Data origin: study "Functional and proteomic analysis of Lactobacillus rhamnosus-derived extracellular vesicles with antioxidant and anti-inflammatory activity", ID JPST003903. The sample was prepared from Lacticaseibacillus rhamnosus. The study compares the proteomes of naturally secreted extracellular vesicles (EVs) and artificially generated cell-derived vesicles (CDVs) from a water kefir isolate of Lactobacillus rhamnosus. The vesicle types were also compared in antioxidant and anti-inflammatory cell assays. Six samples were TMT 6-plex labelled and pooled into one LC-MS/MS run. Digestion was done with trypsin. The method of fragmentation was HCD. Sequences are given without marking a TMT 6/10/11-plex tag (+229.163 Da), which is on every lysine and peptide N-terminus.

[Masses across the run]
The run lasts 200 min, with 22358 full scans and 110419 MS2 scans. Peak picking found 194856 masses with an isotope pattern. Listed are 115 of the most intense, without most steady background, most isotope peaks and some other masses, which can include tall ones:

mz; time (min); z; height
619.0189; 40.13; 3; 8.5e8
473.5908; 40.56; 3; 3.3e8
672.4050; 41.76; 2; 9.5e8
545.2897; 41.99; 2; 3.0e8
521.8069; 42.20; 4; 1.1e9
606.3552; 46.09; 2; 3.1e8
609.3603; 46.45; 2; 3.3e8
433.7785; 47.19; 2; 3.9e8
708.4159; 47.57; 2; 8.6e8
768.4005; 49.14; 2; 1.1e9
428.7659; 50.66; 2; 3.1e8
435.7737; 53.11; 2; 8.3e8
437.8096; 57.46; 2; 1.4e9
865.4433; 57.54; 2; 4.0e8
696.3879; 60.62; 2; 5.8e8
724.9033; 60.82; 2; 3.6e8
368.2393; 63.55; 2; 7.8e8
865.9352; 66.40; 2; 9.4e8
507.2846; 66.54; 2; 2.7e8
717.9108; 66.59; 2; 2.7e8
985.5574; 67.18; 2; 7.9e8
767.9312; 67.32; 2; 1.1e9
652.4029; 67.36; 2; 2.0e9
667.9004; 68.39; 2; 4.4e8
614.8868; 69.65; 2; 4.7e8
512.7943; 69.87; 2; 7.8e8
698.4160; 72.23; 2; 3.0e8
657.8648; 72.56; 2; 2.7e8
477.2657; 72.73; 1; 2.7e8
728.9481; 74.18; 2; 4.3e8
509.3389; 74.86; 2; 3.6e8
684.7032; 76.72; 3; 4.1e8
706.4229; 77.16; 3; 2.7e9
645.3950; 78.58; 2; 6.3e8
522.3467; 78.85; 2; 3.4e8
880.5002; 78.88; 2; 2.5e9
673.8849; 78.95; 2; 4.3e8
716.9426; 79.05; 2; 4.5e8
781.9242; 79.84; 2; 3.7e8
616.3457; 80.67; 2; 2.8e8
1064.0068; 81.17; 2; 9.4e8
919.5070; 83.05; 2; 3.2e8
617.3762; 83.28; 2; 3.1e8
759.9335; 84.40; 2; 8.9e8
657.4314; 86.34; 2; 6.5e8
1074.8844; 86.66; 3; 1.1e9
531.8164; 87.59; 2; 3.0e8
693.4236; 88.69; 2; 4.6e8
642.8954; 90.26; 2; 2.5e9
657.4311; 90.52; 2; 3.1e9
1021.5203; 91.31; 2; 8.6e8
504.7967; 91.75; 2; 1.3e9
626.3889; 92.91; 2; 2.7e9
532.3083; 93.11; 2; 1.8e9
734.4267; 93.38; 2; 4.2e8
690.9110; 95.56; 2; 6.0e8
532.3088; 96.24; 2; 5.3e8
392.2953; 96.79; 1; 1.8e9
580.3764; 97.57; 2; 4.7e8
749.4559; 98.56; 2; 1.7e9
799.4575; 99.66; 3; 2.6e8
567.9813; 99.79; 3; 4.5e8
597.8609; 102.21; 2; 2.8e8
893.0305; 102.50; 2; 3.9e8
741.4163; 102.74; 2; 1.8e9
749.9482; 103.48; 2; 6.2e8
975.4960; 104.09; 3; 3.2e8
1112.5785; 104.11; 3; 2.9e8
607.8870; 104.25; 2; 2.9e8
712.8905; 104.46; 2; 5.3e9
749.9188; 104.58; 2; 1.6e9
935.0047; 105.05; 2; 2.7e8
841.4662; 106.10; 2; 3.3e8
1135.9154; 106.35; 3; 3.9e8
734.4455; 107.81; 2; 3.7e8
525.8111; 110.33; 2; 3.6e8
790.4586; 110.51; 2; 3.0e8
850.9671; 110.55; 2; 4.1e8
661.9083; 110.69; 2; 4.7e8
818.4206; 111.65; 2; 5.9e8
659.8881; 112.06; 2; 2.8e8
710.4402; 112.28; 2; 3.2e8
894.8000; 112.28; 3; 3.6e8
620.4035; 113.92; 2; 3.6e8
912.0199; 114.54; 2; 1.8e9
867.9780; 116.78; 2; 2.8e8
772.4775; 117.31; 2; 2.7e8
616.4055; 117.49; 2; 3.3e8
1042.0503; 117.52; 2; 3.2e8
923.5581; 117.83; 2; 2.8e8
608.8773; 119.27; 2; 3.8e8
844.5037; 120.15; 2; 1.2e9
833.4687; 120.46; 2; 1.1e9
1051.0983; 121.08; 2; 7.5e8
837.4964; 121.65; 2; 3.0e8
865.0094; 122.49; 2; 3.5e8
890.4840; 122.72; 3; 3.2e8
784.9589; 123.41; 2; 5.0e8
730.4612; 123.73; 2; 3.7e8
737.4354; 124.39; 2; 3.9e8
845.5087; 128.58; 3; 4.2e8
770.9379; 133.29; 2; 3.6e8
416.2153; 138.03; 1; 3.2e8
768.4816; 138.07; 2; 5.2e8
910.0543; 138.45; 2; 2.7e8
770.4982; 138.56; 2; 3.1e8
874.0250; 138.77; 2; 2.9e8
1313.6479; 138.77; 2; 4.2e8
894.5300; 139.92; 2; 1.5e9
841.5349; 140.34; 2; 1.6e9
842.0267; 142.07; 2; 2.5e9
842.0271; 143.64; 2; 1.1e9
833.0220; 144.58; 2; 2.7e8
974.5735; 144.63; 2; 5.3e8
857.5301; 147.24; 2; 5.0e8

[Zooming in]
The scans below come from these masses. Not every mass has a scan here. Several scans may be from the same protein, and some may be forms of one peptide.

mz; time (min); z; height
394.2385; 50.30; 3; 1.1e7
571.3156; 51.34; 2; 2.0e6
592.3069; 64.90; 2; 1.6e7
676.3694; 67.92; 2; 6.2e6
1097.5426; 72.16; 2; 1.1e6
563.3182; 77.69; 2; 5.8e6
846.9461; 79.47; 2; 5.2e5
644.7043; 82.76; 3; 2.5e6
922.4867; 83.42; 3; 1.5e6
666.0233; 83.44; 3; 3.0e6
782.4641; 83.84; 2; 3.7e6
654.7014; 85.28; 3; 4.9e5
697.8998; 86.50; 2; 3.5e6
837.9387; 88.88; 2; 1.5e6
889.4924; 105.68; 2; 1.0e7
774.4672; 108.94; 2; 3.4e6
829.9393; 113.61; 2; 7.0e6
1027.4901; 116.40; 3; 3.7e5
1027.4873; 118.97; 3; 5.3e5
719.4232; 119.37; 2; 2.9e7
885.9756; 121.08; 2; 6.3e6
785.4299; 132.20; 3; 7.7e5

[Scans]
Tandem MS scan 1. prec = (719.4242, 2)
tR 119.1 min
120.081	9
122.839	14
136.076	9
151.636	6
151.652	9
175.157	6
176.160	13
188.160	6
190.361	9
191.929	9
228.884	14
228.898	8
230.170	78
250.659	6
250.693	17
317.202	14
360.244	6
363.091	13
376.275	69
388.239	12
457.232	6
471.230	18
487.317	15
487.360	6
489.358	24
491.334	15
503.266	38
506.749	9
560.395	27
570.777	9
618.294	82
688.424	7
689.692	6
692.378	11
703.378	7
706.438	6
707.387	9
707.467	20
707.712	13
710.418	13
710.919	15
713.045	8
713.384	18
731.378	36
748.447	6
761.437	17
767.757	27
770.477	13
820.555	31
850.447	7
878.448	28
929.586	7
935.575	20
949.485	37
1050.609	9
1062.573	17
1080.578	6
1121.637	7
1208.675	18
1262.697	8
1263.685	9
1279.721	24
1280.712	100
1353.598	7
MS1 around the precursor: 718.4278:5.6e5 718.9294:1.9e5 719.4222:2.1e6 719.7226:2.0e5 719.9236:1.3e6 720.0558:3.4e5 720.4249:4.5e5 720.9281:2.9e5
Call: SADDLFAIK
Match probability: 0.99
Matched peaks: 618.294 is b4, 230.170 is cleaved tag, 376.275 is y1, 503.266 is b3, 949.485 is b7, 731.378 is b5, 820.555 is y5, 878.448 is b6, 560.395 is y3, 489.358 is y2, 935.575 is y6, 707.467 is y4, 1062.573 is b8, 710.919 is p-H2O++ iso1, 317.202 is b1, 710.418 is p-H2O++, 388.239 is b2, 120.081 is Imm-F, 1050.609 is y7, 850.447 is a6, 1121.637 is y8, 703.378 is a5, 360.244 is a2

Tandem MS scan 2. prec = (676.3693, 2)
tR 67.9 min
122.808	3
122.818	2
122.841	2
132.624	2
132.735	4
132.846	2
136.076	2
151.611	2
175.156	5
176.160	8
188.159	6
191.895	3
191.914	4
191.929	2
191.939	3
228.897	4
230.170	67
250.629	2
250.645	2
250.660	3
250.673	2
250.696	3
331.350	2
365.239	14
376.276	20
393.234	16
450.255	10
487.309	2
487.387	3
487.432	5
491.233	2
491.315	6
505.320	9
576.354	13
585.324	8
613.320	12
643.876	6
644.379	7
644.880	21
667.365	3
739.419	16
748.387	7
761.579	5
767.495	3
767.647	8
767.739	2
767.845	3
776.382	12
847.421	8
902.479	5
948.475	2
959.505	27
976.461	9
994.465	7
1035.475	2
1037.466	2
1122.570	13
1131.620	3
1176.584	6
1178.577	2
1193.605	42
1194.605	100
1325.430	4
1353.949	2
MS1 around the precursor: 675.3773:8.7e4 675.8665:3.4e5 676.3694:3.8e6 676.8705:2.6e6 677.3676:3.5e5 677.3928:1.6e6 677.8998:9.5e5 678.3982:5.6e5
Call: YGYYAEK
Match probability: 0.99
Matched peaks: 230.170 is cleaved tag, 959.505 is y6, 376.276 is y1, 393.234 is b1, 739.419 is y4, 365.239 is a1, 576.354 is y3, 776.382 is b4, 613.320 is b3, 450.255 is b2, 505.320 is y2, 976.461 is b6, 585.324 is a3, 847.421 is b5, 748.387 is a4, 902.479 is y5, 667.365 is p-H2O++, 136.076 is Imm-Y, 487.309 is y2-H2O

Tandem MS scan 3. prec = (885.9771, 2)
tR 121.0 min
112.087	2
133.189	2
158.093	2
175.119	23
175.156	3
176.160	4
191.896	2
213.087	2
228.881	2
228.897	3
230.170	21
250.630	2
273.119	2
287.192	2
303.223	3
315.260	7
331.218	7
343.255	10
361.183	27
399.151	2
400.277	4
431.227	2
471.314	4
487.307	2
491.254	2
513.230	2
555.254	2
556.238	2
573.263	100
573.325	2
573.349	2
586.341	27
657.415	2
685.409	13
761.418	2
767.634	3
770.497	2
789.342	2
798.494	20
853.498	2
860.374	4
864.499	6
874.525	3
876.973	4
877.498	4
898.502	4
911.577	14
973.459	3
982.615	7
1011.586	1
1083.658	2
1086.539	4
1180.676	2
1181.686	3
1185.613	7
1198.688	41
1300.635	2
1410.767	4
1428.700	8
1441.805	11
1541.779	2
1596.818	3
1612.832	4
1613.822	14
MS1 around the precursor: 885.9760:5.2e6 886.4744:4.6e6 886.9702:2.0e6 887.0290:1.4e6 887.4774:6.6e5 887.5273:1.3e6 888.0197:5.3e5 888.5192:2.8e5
Call: IGADVLIATDPDADR
Match probability: 0.99
Matched peaks: 573.263 is y5, 1198.688 is b10, 586.341 is b4, 361.183 is y3, 175.119 is y1, 230.170 is cleaved tag, 798.494 is b6, 911.577 is b7, 685.409 is b5, 343.255 is b1, 1428.700 is y14, 982.615 is b8, 1185.613 is y11, 315.260 is a1, 1086.539 is y10, 400.277 is b2, 1410.767 is b12, 471.314 is b3, 860.374 is y8, 876.973 is p-H2O++, 973.459 is y9, 1083.658 is b9, 556.238 is y5-NH3, 1180.676 is b10-H2O, 399.151 is internal-DPDA, 770.497 is a6, 555.254 is y5-H2O, 112.087 is Imm-R-NH3, 213.087 is internal-DP, 789.342 is y7, 657.415 is a5, 158.093 is y1-NH3, 1300.635 is y12, 273.119 is y2-NH3
Looks chimeric with: TPYGIIPVETVTPR, 2+, precursor 886.51. Ions: 874.525 is b6, 898.502 is y8, 1011.586 is y9, 1181.686 is y11, 1441.805 is y13

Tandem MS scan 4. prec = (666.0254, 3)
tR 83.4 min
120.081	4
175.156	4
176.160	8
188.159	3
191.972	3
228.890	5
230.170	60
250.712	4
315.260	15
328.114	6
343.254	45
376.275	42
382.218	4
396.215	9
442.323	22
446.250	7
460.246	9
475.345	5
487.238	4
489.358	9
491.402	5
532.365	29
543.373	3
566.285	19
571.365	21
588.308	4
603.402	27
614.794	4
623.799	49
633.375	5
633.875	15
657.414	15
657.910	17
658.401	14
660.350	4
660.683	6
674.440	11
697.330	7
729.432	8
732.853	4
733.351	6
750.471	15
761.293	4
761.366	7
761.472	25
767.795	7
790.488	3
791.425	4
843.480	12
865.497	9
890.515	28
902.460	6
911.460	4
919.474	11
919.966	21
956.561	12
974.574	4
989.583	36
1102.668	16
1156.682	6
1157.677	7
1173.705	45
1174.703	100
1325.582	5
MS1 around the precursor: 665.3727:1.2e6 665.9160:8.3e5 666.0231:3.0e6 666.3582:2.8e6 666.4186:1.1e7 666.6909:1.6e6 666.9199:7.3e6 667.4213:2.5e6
Call: FREEQPDDFAGVK
Match probability: 0.99
Matched peaks: 230.170 is cleaved tag, 623.799 is b8++, 376.275 is y1, 532.365 is y3, 603.402 is y4, 566.285 is b7++, 750.471 is y5, 865.497 is y6, 460.246 is b5++, 396.215 is b4++, 761.366 is b11++, 697.330 is b9++, 733.351 is b10++ iso1, 660.683 is p-NH3+++ iso1, 328.114 is internal-PDD, 902.460 is b5-NH3, 475.345 is y2, 732.853 is b10++, 660.350 is p-NH3+++, 614.794 is b8-H2O++, 120.081 is Imm-F, 791.425 is b4

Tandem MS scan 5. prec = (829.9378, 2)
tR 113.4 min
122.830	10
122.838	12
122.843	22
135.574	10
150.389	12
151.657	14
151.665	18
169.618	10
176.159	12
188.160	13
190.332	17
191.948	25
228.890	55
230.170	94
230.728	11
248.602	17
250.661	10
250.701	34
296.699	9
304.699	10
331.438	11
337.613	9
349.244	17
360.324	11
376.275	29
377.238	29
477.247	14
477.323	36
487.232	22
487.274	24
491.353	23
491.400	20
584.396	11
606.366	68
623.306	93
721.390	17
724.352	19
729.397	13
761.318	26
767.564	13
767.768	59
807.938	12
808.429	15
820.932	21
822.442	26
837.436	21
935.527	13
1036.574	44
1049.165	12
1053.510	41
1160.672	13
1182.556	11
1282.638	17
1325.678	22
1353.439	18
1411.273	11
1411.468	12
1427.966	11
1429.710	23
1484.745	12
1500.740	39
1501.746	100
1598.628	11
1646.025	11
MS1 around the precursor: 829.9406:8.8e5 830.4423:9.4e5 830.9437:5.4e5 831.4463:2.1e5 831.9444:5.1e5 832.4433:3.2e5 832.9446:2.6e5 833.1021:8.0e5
Call: FMDTLTDETK
Match probability: 0.99
Matched peaks: 230.170 is cleaved tag, 623.306 is b3, 606.366 is y3, 1036.574 is y7, 1053.510 is b7, 477.323 is y2, 377.238 is b1, 376.275 is y1, 822.442 is y5, 837.436 is b5, 820.932 is p-H2O++, 724.352 is b4, 721.390 is y4, 1282.638 is y9, 349.244 is a1, 935.527 is y6, 1182.556 is b8

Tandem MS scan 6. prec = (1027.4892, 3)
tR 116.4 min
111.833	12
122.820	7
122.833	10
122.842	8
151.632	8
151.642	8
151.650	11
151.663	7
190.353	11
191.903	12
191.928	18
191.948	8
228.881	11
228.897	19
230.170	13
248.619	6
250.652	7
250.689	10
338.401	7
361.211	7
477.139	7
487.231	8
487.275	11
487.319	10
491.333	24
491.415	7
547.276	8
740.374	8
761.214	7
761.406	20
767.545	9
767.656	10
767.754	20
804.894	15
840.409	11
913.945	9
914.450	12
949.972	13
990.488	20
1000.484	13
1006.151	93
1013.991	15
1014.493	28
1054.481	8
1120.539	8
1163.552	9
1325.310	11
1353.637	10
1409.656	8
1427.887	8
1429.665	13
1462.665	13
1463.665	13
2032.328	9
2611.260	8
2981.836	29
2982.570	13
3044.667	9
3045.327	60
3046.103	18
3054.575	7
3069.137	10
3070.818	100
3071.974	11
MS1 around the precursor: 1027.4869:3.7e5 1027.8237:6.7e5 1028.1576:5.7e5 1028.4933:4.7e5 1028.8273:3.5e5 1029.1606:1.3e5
Call: MADDETTKEEAFAEPMAFGTAGM[Oxidation]R
Match probability: 0.70
Alternatives: MADDETTKEEAFAEPM[Oxidation]AFGTAGMR - 0.15
Matched peaks (best match): 1006.151 is p-CH4SO+++, 1014.493 is b14++ iso1, 990.488 is y10-CH4SO, 804.894 is b10++, 1013.991 is b14++, 230.170 is cleaved tag, 914.450 is b12++ iso1, 840.409 is b11++, 913.945 is b12++, 1163.552 is b17++, 1054.481 is y10, 740.374 is b9++, 547.276 is b3, 361.211 is b1

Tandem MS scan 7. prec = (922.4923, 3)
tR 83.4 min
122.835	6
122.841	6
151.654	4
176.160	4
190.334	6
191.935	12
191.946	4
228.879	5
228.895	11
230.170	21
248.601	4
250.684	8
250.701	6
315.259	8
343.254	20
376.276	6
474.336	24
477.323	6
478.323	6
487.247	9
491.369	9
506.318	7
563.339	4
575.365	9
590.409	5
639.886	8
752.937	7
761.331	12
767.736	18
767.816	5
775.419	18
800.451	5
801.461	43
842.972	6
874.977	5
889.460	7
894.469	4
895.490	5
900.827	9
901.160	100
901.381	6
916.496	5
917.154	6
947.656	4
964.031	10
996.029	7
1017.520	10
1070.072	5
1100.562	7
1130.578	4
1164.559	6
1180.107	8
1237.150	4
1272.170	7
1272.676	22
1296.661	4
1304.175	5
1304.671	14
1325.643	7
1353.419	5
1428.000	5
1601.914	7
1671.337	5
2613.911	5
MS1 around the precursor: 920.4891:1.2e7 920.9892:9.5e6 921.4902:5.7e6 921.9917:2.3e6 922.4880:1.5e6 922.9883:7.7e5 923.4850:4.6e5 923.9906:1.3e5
Call: IYGPDGGQM[Oxidation]PPEESDKITK
Match probability: 0.99
Matched peaks: 901.160 is p-CH4SO+++, 801.461 is y10++, 474.336 is y4++, 230.170 is cleaved tag, 343.254 is b1, 775.419 is b5, 964.031 is y14-CH4SO++, 1017.520 is b8, 575.365 is y6++, 639.886 is y7++, 315.259 is a1, 506.318 is b2, 1100.562 is b9-CH4SO, 752.937 is y9++, 1601.914 is y10, 996.029 is y14++, 889.460 is b7, 478.323 is a2, 376.276 is y1, 1164.559 is b9, 477.323 is y2, 916.496 is p-H2O+++, 874.977 is y11++, 590.409 is y3, 1130.578 is y17++, 563.339 is b3, 947.656 is y4

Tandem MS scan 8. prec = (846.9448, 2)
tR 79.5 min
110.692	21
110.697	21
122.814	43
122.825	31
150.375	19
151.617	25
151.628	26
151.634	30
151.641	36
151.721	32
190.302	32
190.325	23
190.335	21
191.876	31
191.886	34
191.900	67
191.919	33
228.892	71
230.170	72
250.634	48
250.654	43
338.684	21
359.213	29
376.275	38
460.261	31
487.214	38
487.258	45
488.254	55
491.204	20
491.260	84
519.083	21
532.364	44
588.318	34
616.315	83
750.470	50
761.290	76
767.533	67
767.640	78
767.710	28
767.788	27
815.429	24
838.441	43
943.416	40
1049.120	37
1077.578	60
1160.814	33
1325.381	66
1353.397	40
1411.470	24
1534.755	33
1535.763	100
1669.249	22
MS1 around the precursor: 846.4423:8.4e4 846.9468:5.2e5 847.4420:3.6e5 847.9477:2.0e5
Compared with scan 4, the neutral mass is about 303.18 Da lighter. The peaks in common include scan 4's y1, y3 and y5. Shifted by that mass: that scan's b4 to 488.254 (b2 here).
Call: EEQPDDFAGVK
Match probability: 0.99
Matched peaks: 616.315 is b3, 230.170 is cleaved tag, 1077.578 is y8, 488.254 is b2, 750.470 is y5, 532.364 is y3, 838.441 is p-NH3++, 943.416 is b6, 376.275 is y1, 588.318 is a3, 460.261 is a2, 359.213 is b1

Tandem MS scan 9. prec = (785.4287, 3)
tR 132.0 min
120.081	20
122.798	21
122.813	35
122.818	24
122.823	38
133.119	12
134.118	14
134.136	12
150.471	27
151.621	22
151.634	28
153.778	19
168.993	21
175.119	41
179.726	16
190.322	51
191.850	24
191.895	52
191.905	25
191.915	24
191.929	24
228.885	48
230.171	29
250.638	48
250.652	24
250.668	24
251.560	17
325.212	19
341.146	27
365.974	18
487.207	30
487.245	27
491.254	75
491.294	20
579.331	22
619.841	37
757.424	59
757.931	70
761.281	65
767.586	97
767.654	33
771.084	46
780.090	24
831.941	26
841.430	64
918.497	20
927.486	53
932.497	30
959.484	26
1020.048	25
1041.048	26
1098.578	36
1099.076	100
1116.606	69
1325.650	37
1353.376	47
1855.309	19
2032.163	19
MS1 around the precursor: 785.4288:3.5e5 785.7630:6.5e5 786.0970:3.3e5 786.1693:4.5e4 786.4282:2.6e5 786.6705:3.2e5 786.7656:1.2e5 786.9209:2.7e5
Call: SYVFDQLRPTPELSFAVR
Match probability: 0.90
Matched peaks: 757.931 is y13++ iso1, 1116.606 is y10, 841.430 is b5, 757.424 is y13++, 175.119 is y1, 619.841 is b8++, 230.171 is cleaved tag, 831.941 is b12++, 1041.048 is b16++, 579.331 is b3, 120.081 is Imm-F, 918.497 is y8

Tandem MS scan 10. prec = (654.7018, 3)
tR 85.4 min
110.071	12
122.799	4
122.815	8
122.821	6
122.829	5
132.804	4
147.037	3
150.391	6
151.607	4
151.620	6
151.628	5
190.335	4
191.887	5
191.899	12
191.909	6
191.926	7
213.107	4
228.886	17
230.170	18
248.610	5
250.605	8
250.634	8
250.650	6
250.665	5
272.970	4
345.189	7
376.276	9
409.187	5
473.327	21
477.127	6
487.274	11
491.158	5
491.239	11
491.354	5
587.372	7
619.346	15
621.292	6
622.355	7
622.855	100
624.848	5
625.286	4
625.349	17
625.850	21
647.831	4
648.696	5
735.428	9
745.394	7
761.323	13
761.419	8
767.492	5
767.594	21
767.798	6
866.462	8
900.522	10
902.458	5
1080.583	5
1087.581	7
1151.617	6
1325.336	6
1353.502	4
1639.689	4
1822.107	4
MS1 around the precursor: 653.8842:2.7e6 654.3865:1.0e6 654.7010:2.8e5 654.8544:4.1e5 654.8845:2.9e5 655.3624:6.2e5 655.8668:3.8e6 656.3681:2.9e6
Call: TYAGIMITASHNPK
Match probability: 0.99
Matched peaks: 473.327 is y2, 230.170 is cleaved tag, 110.071 is Imm-H, 376.276 is y1, 735.428 is b5, 866.462 is b6, 587.372 is y3, 745.394 is b12++, 1151.617 is b9, 1080.583 is b8, 648.696 is p-H2O+++

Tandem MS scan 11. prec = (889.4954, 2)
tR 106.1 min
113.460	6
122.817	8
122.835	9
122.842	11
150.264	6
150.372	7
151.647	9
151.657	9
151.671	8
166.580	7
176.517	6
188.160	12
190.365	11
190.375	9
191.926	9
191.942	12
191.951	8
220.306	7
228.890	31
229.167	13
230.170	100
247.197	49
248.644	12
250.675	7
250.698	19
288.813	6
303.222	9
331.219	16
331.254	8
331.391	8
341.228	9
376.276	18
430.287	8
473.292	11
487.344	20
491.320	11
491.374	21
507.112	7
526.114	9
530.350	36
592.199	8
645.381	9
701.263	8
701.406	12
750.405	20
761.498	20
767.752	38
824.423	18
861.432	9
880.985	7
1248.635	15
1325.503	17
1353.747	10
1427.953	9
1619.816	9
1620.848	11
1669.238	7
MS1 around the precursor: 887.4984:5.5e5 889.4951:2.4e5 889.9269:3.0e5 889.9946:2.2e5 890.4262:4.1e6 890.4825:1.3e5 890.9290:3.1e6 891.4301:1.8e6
Call: TVGVDFEGVDGPK
Match probability: 0.85
Alternatives: none of these - 0.15
Matched peaks: 230.170 is cleaved tag, 530.350 is y3, 376.276 is y1, 331.219 is b1, 1248.635 is b10, 701.406 is b5, 303.222 is a1, 645.381 is y4, 430.287 is b2, 880.985 is p-NH3++

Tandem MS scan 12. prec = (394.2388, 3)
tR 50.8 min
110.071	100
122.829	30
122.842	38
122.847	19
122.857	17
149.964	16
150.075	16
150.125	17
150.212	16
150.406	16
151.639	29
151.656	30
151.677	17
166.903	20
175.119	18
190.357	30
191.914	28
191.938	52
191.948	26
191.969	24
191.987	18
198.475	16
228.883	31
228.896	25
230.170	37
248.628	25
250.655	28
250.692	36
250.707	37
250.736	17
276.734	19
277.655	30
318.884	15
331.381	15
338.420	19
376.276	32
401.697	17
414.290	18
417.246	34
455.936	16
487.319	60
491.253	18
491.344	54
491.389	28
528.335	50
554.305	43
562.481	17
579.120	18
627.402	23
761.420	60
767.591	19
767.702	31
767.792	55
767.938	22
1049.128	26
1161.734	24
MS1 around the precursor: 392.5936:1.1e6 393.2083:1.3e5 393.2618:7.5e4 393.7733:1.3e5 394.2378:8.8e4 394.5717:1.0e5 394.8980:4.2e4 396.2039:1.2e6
Call: ALNVHELR
Match probability: 0.55
Alternatives: none of these - 0.45
Matched peaks: 110.071 is Imm-H, 528.335 is b3, 554.305 is y4, 230.170 is cleaved tag, 417.246 is y3, 277.655 is y4++, 627.402 is b4, 175.119 is y1, 414.290 is b2

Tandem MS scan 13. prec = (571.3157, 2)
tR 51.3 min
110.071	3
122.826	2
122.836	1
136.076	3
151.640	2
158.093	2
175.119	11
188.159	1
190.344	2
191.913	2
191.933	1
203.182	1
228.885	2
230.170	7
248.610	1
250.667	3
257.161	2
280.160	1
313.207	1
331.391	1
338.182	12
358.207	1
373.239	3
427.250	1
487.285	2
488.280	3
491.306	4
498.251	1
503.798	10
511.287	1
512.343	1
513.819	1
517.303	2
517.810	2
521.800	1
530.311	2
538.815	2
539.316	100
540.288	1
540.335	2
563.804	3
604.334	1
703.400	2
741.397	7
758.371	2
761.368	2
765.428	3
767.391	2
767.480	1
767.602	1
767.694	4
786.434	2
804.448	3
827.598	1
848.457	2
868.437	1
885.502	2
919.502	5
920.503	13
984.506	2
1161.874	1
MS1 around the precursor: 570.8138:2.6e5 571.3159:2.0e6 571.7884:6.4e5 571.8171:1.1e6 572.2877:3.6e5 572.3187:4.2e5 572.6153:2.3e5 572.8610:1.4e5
Call: M[Oxidation]NIYTVR
Match probability: 0.90
Matched peaks: 539.316 is p-CH4SO++, 175.119 is y1, 230.170 is cleaved tag, 136.076 is Imm-Y, 804.448 is b5-CH4SO, 765.428 is y6, 540.335 is b3-CH4SO, 257.161 is y2-NH3, 703.400 is b4-CH4SO, 158.093 is y1-NH3, 767.391 is b4, 427.250 is b2-CH4SO, 868.437 is b5, 604.334 is b3, 358.207 is y3-NH3

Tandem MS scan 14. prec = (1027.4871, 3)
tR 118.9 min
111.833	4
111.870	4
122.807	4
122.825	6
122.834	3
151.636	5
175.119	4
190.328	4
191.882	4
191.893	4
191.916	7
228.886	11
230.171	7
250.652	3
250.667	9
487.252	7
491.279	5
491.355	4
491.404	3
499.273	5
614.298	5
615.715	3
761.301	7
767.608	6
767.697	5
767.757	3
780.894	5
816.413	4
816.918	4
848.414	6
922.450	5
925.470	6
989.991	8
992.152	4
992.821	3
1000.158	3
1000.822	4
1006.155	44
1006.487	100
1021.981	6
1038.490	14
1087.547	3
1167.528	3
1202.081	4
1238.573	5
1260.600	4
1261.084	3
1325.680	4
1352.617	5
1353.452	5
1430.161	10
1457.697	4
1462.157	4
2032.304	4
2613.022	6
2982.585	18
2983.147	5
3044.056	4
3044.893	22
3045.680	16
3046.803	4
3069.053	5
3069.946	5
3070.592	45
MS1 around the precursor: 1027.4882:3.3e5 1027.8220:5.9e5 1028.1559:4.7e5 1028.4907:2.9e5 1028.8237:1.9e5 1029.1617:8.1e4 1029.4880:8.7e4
Call: M[Oxidation]ADDETTKEEAFAEPMAFGTAGMR
Match probability: 0.90
Matched peaks: 1006.487 is p-CH4SO+++ iso1, 1006.155 is p-CH4SO+++, 1038.490 is y10, 230.171 is cleaved tag, 1021.981 is b14++, 848.414 is b11++, 1352.617 is y23++, 499.273 is b3-CH4SO, 614.298 is b4-CH4SO, 1238.573 is y12, 1202.081 is y20++, 175.119 is y1, 1167.528 is y11

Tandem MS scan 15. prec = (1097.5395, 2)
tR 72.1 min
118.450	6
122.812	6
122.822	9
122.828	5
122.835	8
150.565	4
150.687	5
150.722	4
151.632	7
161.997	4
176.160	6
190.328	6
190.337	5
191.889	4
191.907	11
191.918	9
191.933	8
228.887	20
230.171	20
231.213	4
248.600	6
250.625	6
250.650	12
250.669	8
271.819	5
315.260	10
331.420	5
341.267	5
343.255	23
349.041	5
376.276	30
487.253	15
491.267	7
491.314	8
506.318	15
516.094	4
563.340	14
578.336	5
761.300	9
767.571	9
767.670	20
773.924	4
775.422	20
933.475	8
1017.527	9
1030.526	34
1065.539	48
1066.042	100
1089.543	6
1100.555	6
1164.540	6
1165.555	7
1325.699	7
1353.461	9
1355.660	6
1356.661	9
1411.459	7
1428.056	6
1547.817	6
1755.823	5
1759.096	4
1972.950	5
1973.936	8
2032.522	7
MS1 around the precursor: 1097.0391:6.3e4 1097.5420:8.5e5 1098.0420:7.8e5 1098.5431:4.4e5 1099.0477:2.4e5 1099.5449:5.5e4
Against scan 7, this peptide measures about 571.39 Da lighter. Recurring here: that scan's b1, b2, b3, b5, b8 and y1. Shifted by that mass: that scan's y10 to 1030.526 (y7 here).
Call: IYGPDGGQM[Oxidation]PPEESDK
Match probability: 0.99
Matched peaks: 1066.042 is p-CH4SO++ iso1, 1065.539 is p-CH4SO++, 1030.526 is y7, 376.276 is y1, 343.255 is b1, 230.171 is cleaved tag, 775.422 is b5, 506.318 is b2, 563.340 is b3, 315.260 is a1, 1017.527 is b8, 1356.661 is y11-CH4SO iso1, 933.475 is y6, 1100.555 is b9-CH4SO, 1355.660 is y11-CH4SO, 578.336 is y3

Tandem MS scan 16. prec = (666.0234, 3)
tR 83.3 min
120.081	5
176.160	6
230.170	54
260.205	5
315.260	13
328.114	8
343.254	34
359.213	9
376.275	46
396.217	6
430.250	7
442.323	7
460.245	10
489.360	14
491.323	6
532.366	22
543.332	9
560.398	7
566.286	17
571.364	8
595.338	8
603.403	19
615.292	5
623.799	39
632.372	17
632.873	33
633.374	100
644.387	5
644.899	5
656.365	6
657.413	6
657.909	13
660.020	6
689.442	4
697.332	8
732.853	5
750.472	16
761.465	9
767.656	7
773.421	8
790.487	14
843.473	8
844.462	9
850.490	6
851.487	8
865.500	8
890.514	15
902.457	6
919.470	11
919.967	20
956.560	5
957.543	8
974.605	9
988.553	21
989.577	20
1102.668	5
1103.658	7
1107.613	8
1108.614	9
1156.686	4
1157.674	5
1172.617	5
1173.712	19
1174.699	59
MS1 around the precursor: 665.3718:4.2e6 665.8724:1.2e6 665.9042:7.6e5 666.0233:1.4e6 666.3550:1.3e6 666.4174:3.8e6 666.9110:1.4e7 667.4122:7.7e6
Same precursor as scan 4 and at about the same time. Recurring here: that scan's b8++, b9++, b10++, y1, y3, y4, y5 and y6.
Call: FREEQPDDFAGVK
Match probability: 0.99
Matched peaks: 230.170 is cleaved tag, 376.275 is y1, 623.799 is b8++, 532.366 is y3, 603.403 is y4, 566.286 is b7++, 750.472 is y5, 460.245 is b5++, 865.500 is y6, 773.421 is b4-H2O, 328.114 is internal-PDD, 697.332 is b9++, 396.217 is b4++, 660.020 is p-H2O+++, 902.457 is b5-NH3, 120.081 is Imm-F, 732.853 is b10++
Looks chimeric with: EAITEAIK, 2+, precursor 666.91. Ions: 430.250 is b2, 489.360 is y2, 543.332 is b3, 560.398 is y3, 644.387 is b4, 689.442 is y4, 790.487 is y5, 844.462 is b6, 957.543 is b7, 974.605 is y7

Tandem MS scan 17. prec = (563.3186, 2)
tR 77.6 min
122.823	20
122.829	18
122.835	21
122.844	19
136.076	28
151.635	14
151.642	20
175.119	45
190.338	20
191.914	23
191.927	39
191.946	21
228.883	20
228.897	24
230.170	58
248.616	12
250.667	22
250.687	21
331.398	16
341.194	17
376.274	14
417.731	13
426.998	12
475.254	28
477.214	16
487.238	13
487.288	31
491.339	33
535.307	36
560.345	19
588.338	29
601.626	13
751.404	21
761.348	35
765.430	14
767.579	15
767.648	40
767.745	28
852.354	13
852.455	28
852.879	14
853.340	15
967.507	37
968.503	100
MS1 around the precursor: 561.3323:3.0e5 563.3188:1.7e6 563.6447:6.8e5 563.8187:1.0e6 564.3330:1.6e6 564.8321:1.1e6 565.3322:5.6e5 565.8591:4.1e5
Compared with scan 13, the neutral mass is about 15.99 Da lighter. The peaks in common include scan 13's y1 and y6. Moved by the same mass: scan 13's b3 to 588.338, b4 to 751.404, b5 to 852.455.
Call: MNIYTVR
Match probability: 0.95
Matched peaks: 230.170 is cleaved tag, 175.119 is y1, 588.338 is b3, 136.076 is Imm-Y, 852.455 is b5, 475.254 is b2, 751.404 is b4, 560.345 is a3, 765.430 is y6

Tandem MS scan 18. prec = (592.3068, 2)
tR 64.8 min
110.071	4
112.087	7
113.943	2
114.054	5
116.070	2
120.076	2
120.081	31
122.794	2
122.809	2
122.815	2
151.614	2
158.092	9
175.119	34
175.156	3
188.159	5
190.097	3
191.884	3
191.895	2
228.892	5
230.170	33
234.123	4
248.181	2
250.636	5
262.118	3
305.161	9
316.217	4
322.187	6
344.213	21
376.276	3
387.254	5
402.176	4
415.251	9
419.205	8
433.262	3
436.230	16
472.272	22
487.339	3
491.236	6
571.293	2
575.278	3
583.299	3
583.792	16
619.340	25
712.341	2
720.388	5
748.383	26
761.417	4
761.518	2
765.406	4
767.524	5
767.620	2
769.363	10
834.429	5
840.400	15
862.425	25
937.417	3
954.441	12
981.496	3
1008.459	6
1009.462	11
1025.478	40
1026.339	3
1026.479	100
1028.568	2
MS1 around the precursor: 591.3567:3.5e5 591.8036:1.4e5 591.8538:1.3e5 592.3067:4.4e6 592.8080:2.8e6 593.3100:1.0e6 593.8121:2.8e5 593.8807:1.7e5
Call: NAGFENFR
Match probability: 0.99
Matched peaks: 175.119 is y1, 230.170 is cleaved tag, 120.081 is Imm-F, 748.383 is b5, 619.340 is b4, 862.425 is b6, 472.272 is b3, 344.213 is b1, 583.792 is p-NH3++, 436.230 is y3, 840.400 is y7, 769.363 is y6, 305.161 is y2-NH3, 415.251 is b2, 158.092 is y1-NH3, 419.205 is y3-NH3, 112.087 is Imm-R-NH3, 322.187 is y2, 720.388 is a5, 387.254 is a2, 834.429 is a6, 316.217 is a1, 234.123 is internal-NF-CO, 583.299 is p-H2O++, 262.118 is internal-NF, 712.341 is y5

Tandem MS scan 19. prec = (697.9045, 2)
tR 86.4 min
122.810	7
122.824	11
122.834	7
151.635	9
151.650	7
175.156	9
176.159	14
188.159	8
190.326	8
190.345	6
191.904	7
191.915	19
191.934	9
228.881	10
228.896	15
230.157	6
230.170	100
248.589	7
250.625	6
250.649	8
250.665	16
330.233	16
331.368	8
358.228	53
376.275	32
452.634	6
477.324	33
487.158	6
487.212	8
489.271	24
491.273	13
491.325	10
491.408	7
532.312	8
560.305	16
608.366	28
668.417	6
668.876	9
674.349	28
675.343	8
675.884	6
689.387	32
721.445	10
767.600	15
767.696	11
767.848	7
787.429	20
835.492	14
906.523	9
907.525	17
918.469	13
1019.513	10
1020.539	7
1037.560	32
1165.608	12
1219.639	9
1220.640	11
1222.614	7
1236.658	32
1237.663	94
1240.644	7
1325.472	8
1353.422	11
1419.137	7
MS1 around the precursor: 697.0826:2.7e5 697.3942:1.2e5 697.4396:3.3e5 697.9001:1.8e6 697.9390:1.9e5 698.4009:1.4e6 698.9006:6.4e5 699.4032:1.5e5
Call: QMANLMTK
Match probability: 0.90
Matched peaks: 230.170 is cleaved tag, 358.228 is b1, 477.324 is y2, 689.387 is p-NH3++, 1037.560 is y7, 376.275 is y1, 674.349 is b4, 608.366 is y3, 489.271 is b2, 787.429 is b5, 560.305 is b3, 330.233 is a1, 835.492 is y5, 918.469 is b6, 1019.513 is b7, 721.445 is y4, 906.523 is y6, 532.312 is a3, 1020.539 is y7-NH3

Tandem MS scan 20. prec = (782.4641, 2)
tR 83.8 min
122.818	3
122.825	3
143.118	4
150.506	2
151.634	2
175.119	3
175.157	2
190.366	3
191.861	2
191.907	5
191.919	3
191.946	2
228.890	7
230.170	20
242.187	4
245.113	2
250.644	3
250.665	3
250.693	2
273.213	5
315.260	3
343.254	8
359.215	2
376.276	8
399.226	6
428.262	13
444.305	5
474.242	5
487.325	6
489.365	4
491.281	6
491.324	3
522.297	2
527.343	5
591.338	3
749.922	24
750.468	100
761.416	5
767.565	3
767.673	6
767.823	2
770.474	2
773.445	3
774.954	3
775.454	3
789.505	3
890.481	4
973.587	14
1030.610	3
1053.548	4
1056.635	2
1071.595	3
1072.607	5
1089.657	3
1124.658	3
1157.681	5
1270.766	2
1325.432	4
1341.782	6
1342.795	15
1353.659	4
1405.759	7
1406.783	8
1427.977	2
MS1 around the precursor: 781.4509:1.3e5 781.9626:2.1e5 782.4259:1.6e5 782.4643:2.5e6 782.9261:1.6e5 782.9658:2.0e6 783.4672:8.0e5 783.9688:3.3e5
Call: LTM[Oxidation]PSSNVLK
Match probability: 0.90
Matched peaks: 750.468 is p-CH4SO++, 230.170 is cleaved tag, 973.587 is y7, 343.254 is b1, 376.276 is y1, 1157.681 is y9-CH4SO, 444.305 is b2, 527.343 is b3-CH4SO, 489.365 is y2, 789.505 is y5, 591.338 is b3, 1124.658 is b9-CH4SO, 315.260 is a1

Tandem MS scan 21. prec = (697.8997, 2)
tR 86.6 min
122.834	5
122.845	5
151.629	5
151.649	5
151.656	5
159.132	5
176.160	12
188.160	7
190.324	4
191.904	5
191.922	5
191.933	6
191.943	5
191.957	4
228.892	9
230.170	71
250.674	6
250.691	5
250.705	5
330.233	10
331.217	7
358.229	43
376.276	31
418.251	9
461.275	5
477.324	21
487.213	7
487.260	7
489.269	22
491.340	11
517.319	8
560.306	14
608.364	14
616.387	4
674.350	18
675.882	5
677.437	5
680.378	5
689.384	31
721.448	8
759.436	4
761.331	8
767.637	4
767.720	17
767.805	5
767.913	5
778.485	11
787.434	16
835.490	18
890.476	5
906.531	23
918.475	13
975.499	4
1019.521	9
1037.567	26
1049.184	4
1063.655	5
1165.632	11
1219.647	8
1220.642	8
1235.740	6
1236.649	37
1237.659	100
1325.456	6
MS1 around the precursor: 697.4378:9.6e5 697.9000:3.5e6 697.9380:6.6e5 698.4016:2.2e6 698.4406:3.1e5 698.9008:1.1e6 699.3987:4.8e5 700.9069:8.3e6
The same precursor as scan 19 and at about the same time. Recurring here: scan 19's b7, y1, y2, y3, y4, y5, y6 and y7.
Call: QMANLMTK
Match probability: 0.99
Matched peaks: 230.170 is cleaved tag, 358.229 is b1, 376.276 is y1, 689.384 is p-NH3++, 1037.567 is y7, 906.531 is y6, 489.269 is b2, 477.324 is y2, 674.350 is b4, 835.490 is y5, 787.434 is b5, 608.364 is y3, 560.306 is b3, 918.475 is b6, 330.233 is a1, 1019.521 is b7, 418.251 is y5++, 721.448 is y4, 890.476 is a6, 461.275 is a2, 759.436 is a5

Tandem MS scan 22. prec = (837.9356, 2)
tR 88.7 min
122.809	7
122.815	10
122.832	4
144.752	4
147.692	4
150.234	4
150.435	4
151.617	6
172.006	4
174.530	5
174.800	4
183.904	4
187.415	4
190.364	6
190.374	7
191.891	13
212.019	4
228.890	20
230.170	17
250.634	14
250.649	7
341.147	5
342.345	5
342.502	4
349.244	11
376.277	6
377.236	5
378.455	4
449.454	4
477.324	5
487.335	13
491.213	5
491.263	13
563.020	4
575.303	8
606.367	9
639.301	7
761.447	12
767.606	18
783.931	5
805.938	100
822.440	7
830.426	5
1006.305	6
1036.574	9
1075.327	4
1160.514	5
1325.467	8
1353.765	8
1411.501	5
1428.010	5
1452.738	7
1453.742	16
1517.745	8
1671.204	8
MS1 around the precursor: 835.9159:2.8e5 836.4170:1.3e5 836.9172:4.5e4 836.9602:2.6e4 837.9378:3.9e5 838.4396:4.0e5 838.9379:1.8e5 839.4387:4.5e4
Relative to scan 5, the neutral mass is about 16.00 Da heavier. Recurring here: that scan's b1, y1, y2, y3, y5 and y7. Moved by the same mass: that scan's b3 to 639.301.
Call: FM[Oxidation]DTLTDETK
Match probability: 0.90
Matched peaks: 805.938 is p-CH4SO++, 230.170 is cleaved tag, 349.244 is a1, 606.367 is y3, 1036.574 is y7, 575.303 is b3-CH4SO, 639.301 is b3, 822.440 is y5, 376.277 is y1, 377.236 is b1, 477.324 is y2

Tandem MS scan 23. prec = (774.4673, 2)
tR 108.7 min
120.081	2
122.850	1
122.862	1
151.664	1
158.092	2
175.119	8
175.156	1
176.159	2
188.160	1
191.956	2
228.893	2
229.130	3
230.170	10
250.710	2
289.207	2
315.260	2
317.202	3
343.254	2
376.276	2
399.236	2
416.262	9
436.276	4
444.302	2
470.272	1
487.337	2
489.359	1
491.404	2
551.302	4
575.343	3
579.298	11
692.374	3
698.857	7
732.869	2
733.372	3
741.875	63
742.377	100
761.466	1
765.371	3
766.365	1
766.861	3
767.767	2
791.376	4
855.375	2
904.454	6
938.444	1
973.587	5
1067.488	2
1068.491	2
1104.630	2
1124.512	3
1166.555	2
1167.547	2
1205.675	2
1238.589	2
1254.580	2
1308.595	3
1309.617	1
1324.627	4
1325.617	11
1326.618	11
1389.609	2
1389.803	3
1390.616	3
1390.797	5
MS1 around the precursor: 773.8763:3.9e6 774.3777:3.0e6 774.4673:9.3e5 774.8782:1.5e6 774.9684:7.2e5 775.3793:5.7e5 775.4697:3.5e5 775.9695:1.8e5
Compared with scan 20, this peptide measures about 15.99 Da lighter. Recurring here: scan 20's b1, b2, y1, y2 and y7. Shifted by that mass: scan 20's b3 to 575.343.
Call: LTMPSSNVLK
Match probability: 0.90
Matched peaks: 230.170 is cleaved tag, 973.587 is y7, 575.343 is b3, 1205.675 is y9, 376.276 is y1, 343.254 is b1, 444.302 is b2, 1104.630 is y8, 315.260 is a1, 489.359 is y2
Looks chimeric with: SFDM[Oxidation]EFEGLAR, 2+, precursor 773.87. Ions: 175.119 is y1, 416.262 is y4, 579.298 is b3, 692.374 is y6, 855.375 is b5

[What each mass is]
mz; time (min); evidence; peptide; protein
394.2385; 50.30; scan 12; ALNVHELR (uncertain); Phosphoglucomutase (A0A7Y7UIS2), if the peptide is right
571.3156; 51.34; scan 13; M[Oxidation]NIYTVR; Phosphoglucomutase (A0A7Y7UIS2)
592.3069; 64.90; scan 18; NAGFENFR; Phosphoglucomutase (A0A7Y7UIS2)
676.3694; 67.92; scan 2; YGYYAEK; Phosphoglucomutase (A0A7Y7UIS2)
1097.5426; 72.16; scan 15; IYGPDGGQM[Oxidation]PPEESDK; Phosphoglucomutase (A0A7Y7UIS2)
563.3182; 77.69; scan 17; MNIYTVR; Phosphoglucomutase (A0A7Y7UIS2)
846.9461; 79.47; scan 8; EEQPDDFAGVK; Phosphoglucomutase (A0A7Y7UIS2)
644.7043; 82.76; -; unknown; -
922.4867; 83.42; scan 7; IYGPDGGQM[Oxidation]PPEESDKITK; Phosphoglucomutase (A0A7Y7UIS2)
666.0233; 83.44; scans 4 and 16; FREEQPDDFAGVK; Phosphoglucomutase (A0A7Y7UIS2)
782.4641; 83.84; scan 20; LTM[Oxidation]PSSNVLK; Phosphoglucomutase (A0A7Y7UIS2)
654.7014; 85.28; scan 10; TYAGIMITASHNPK; Phosphoglucomutase (A0A7Y7UIS2)
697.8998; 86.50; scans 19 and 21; QMANLMTK; Phosphoglucomutase (A0A7Y7UIS2)
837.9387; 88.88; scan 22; FM[Oxidation]DTLTDETK; Phosphoglucomutase (A0A7Y7UIS2)
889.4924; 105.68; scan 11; TVGVDFEGVDGPK; Phosphoglucomutase (A0A7Y7UIS2)
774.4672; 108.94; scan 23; LTMPSSNVLK; Phosphoglucomutase (A0A7Y7UIS2)
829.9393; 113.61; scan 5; FMDTLTDETK; Phosphoglucomutase (A0A7Y7UIS2)
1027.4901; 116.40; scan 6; MADDETTKEEAFAEPMAFGTAGM[Oxidation]R (site uncertain); Phosphoglucomutase (A0A7Y7UIS2)
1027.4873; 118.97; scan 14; M[Oxidation]ADDETTKEEAFAEPMAFGTAGMR; Phosphoglucomutase (A0A7Y7UIS2)
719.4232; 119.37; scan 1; SADDLFAIK; Phosphoglucomutase (A0A7Y7UIS2)
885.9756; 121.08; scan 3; IGADVLIATDPDADR; Phosphoglucomutase (A0A7Y7UIS2)
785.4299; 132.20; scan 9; SYVFDQLRPTPELSFAVR; Phosphoglucomutase (A0A7Y7UIS2)

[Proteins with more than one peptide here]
- Scans 1, 2, 3, 4, 5, 6, 7, 8, 9, 10, 11, 13, 14, 15, 16, 17, 18, 19, 20, 21, 22 and 23: 16 peptides of Phosphoglucomutase (BWR10_04315, A0A7Y7UIS2). These scans cover residues 27-50, 60-66, 75-84, 116-133, 137-150, 157-175, 179-187, 253-260, 296-310, 452-492 and 514-523 of its 575 residues. Scan 12 may belong here too.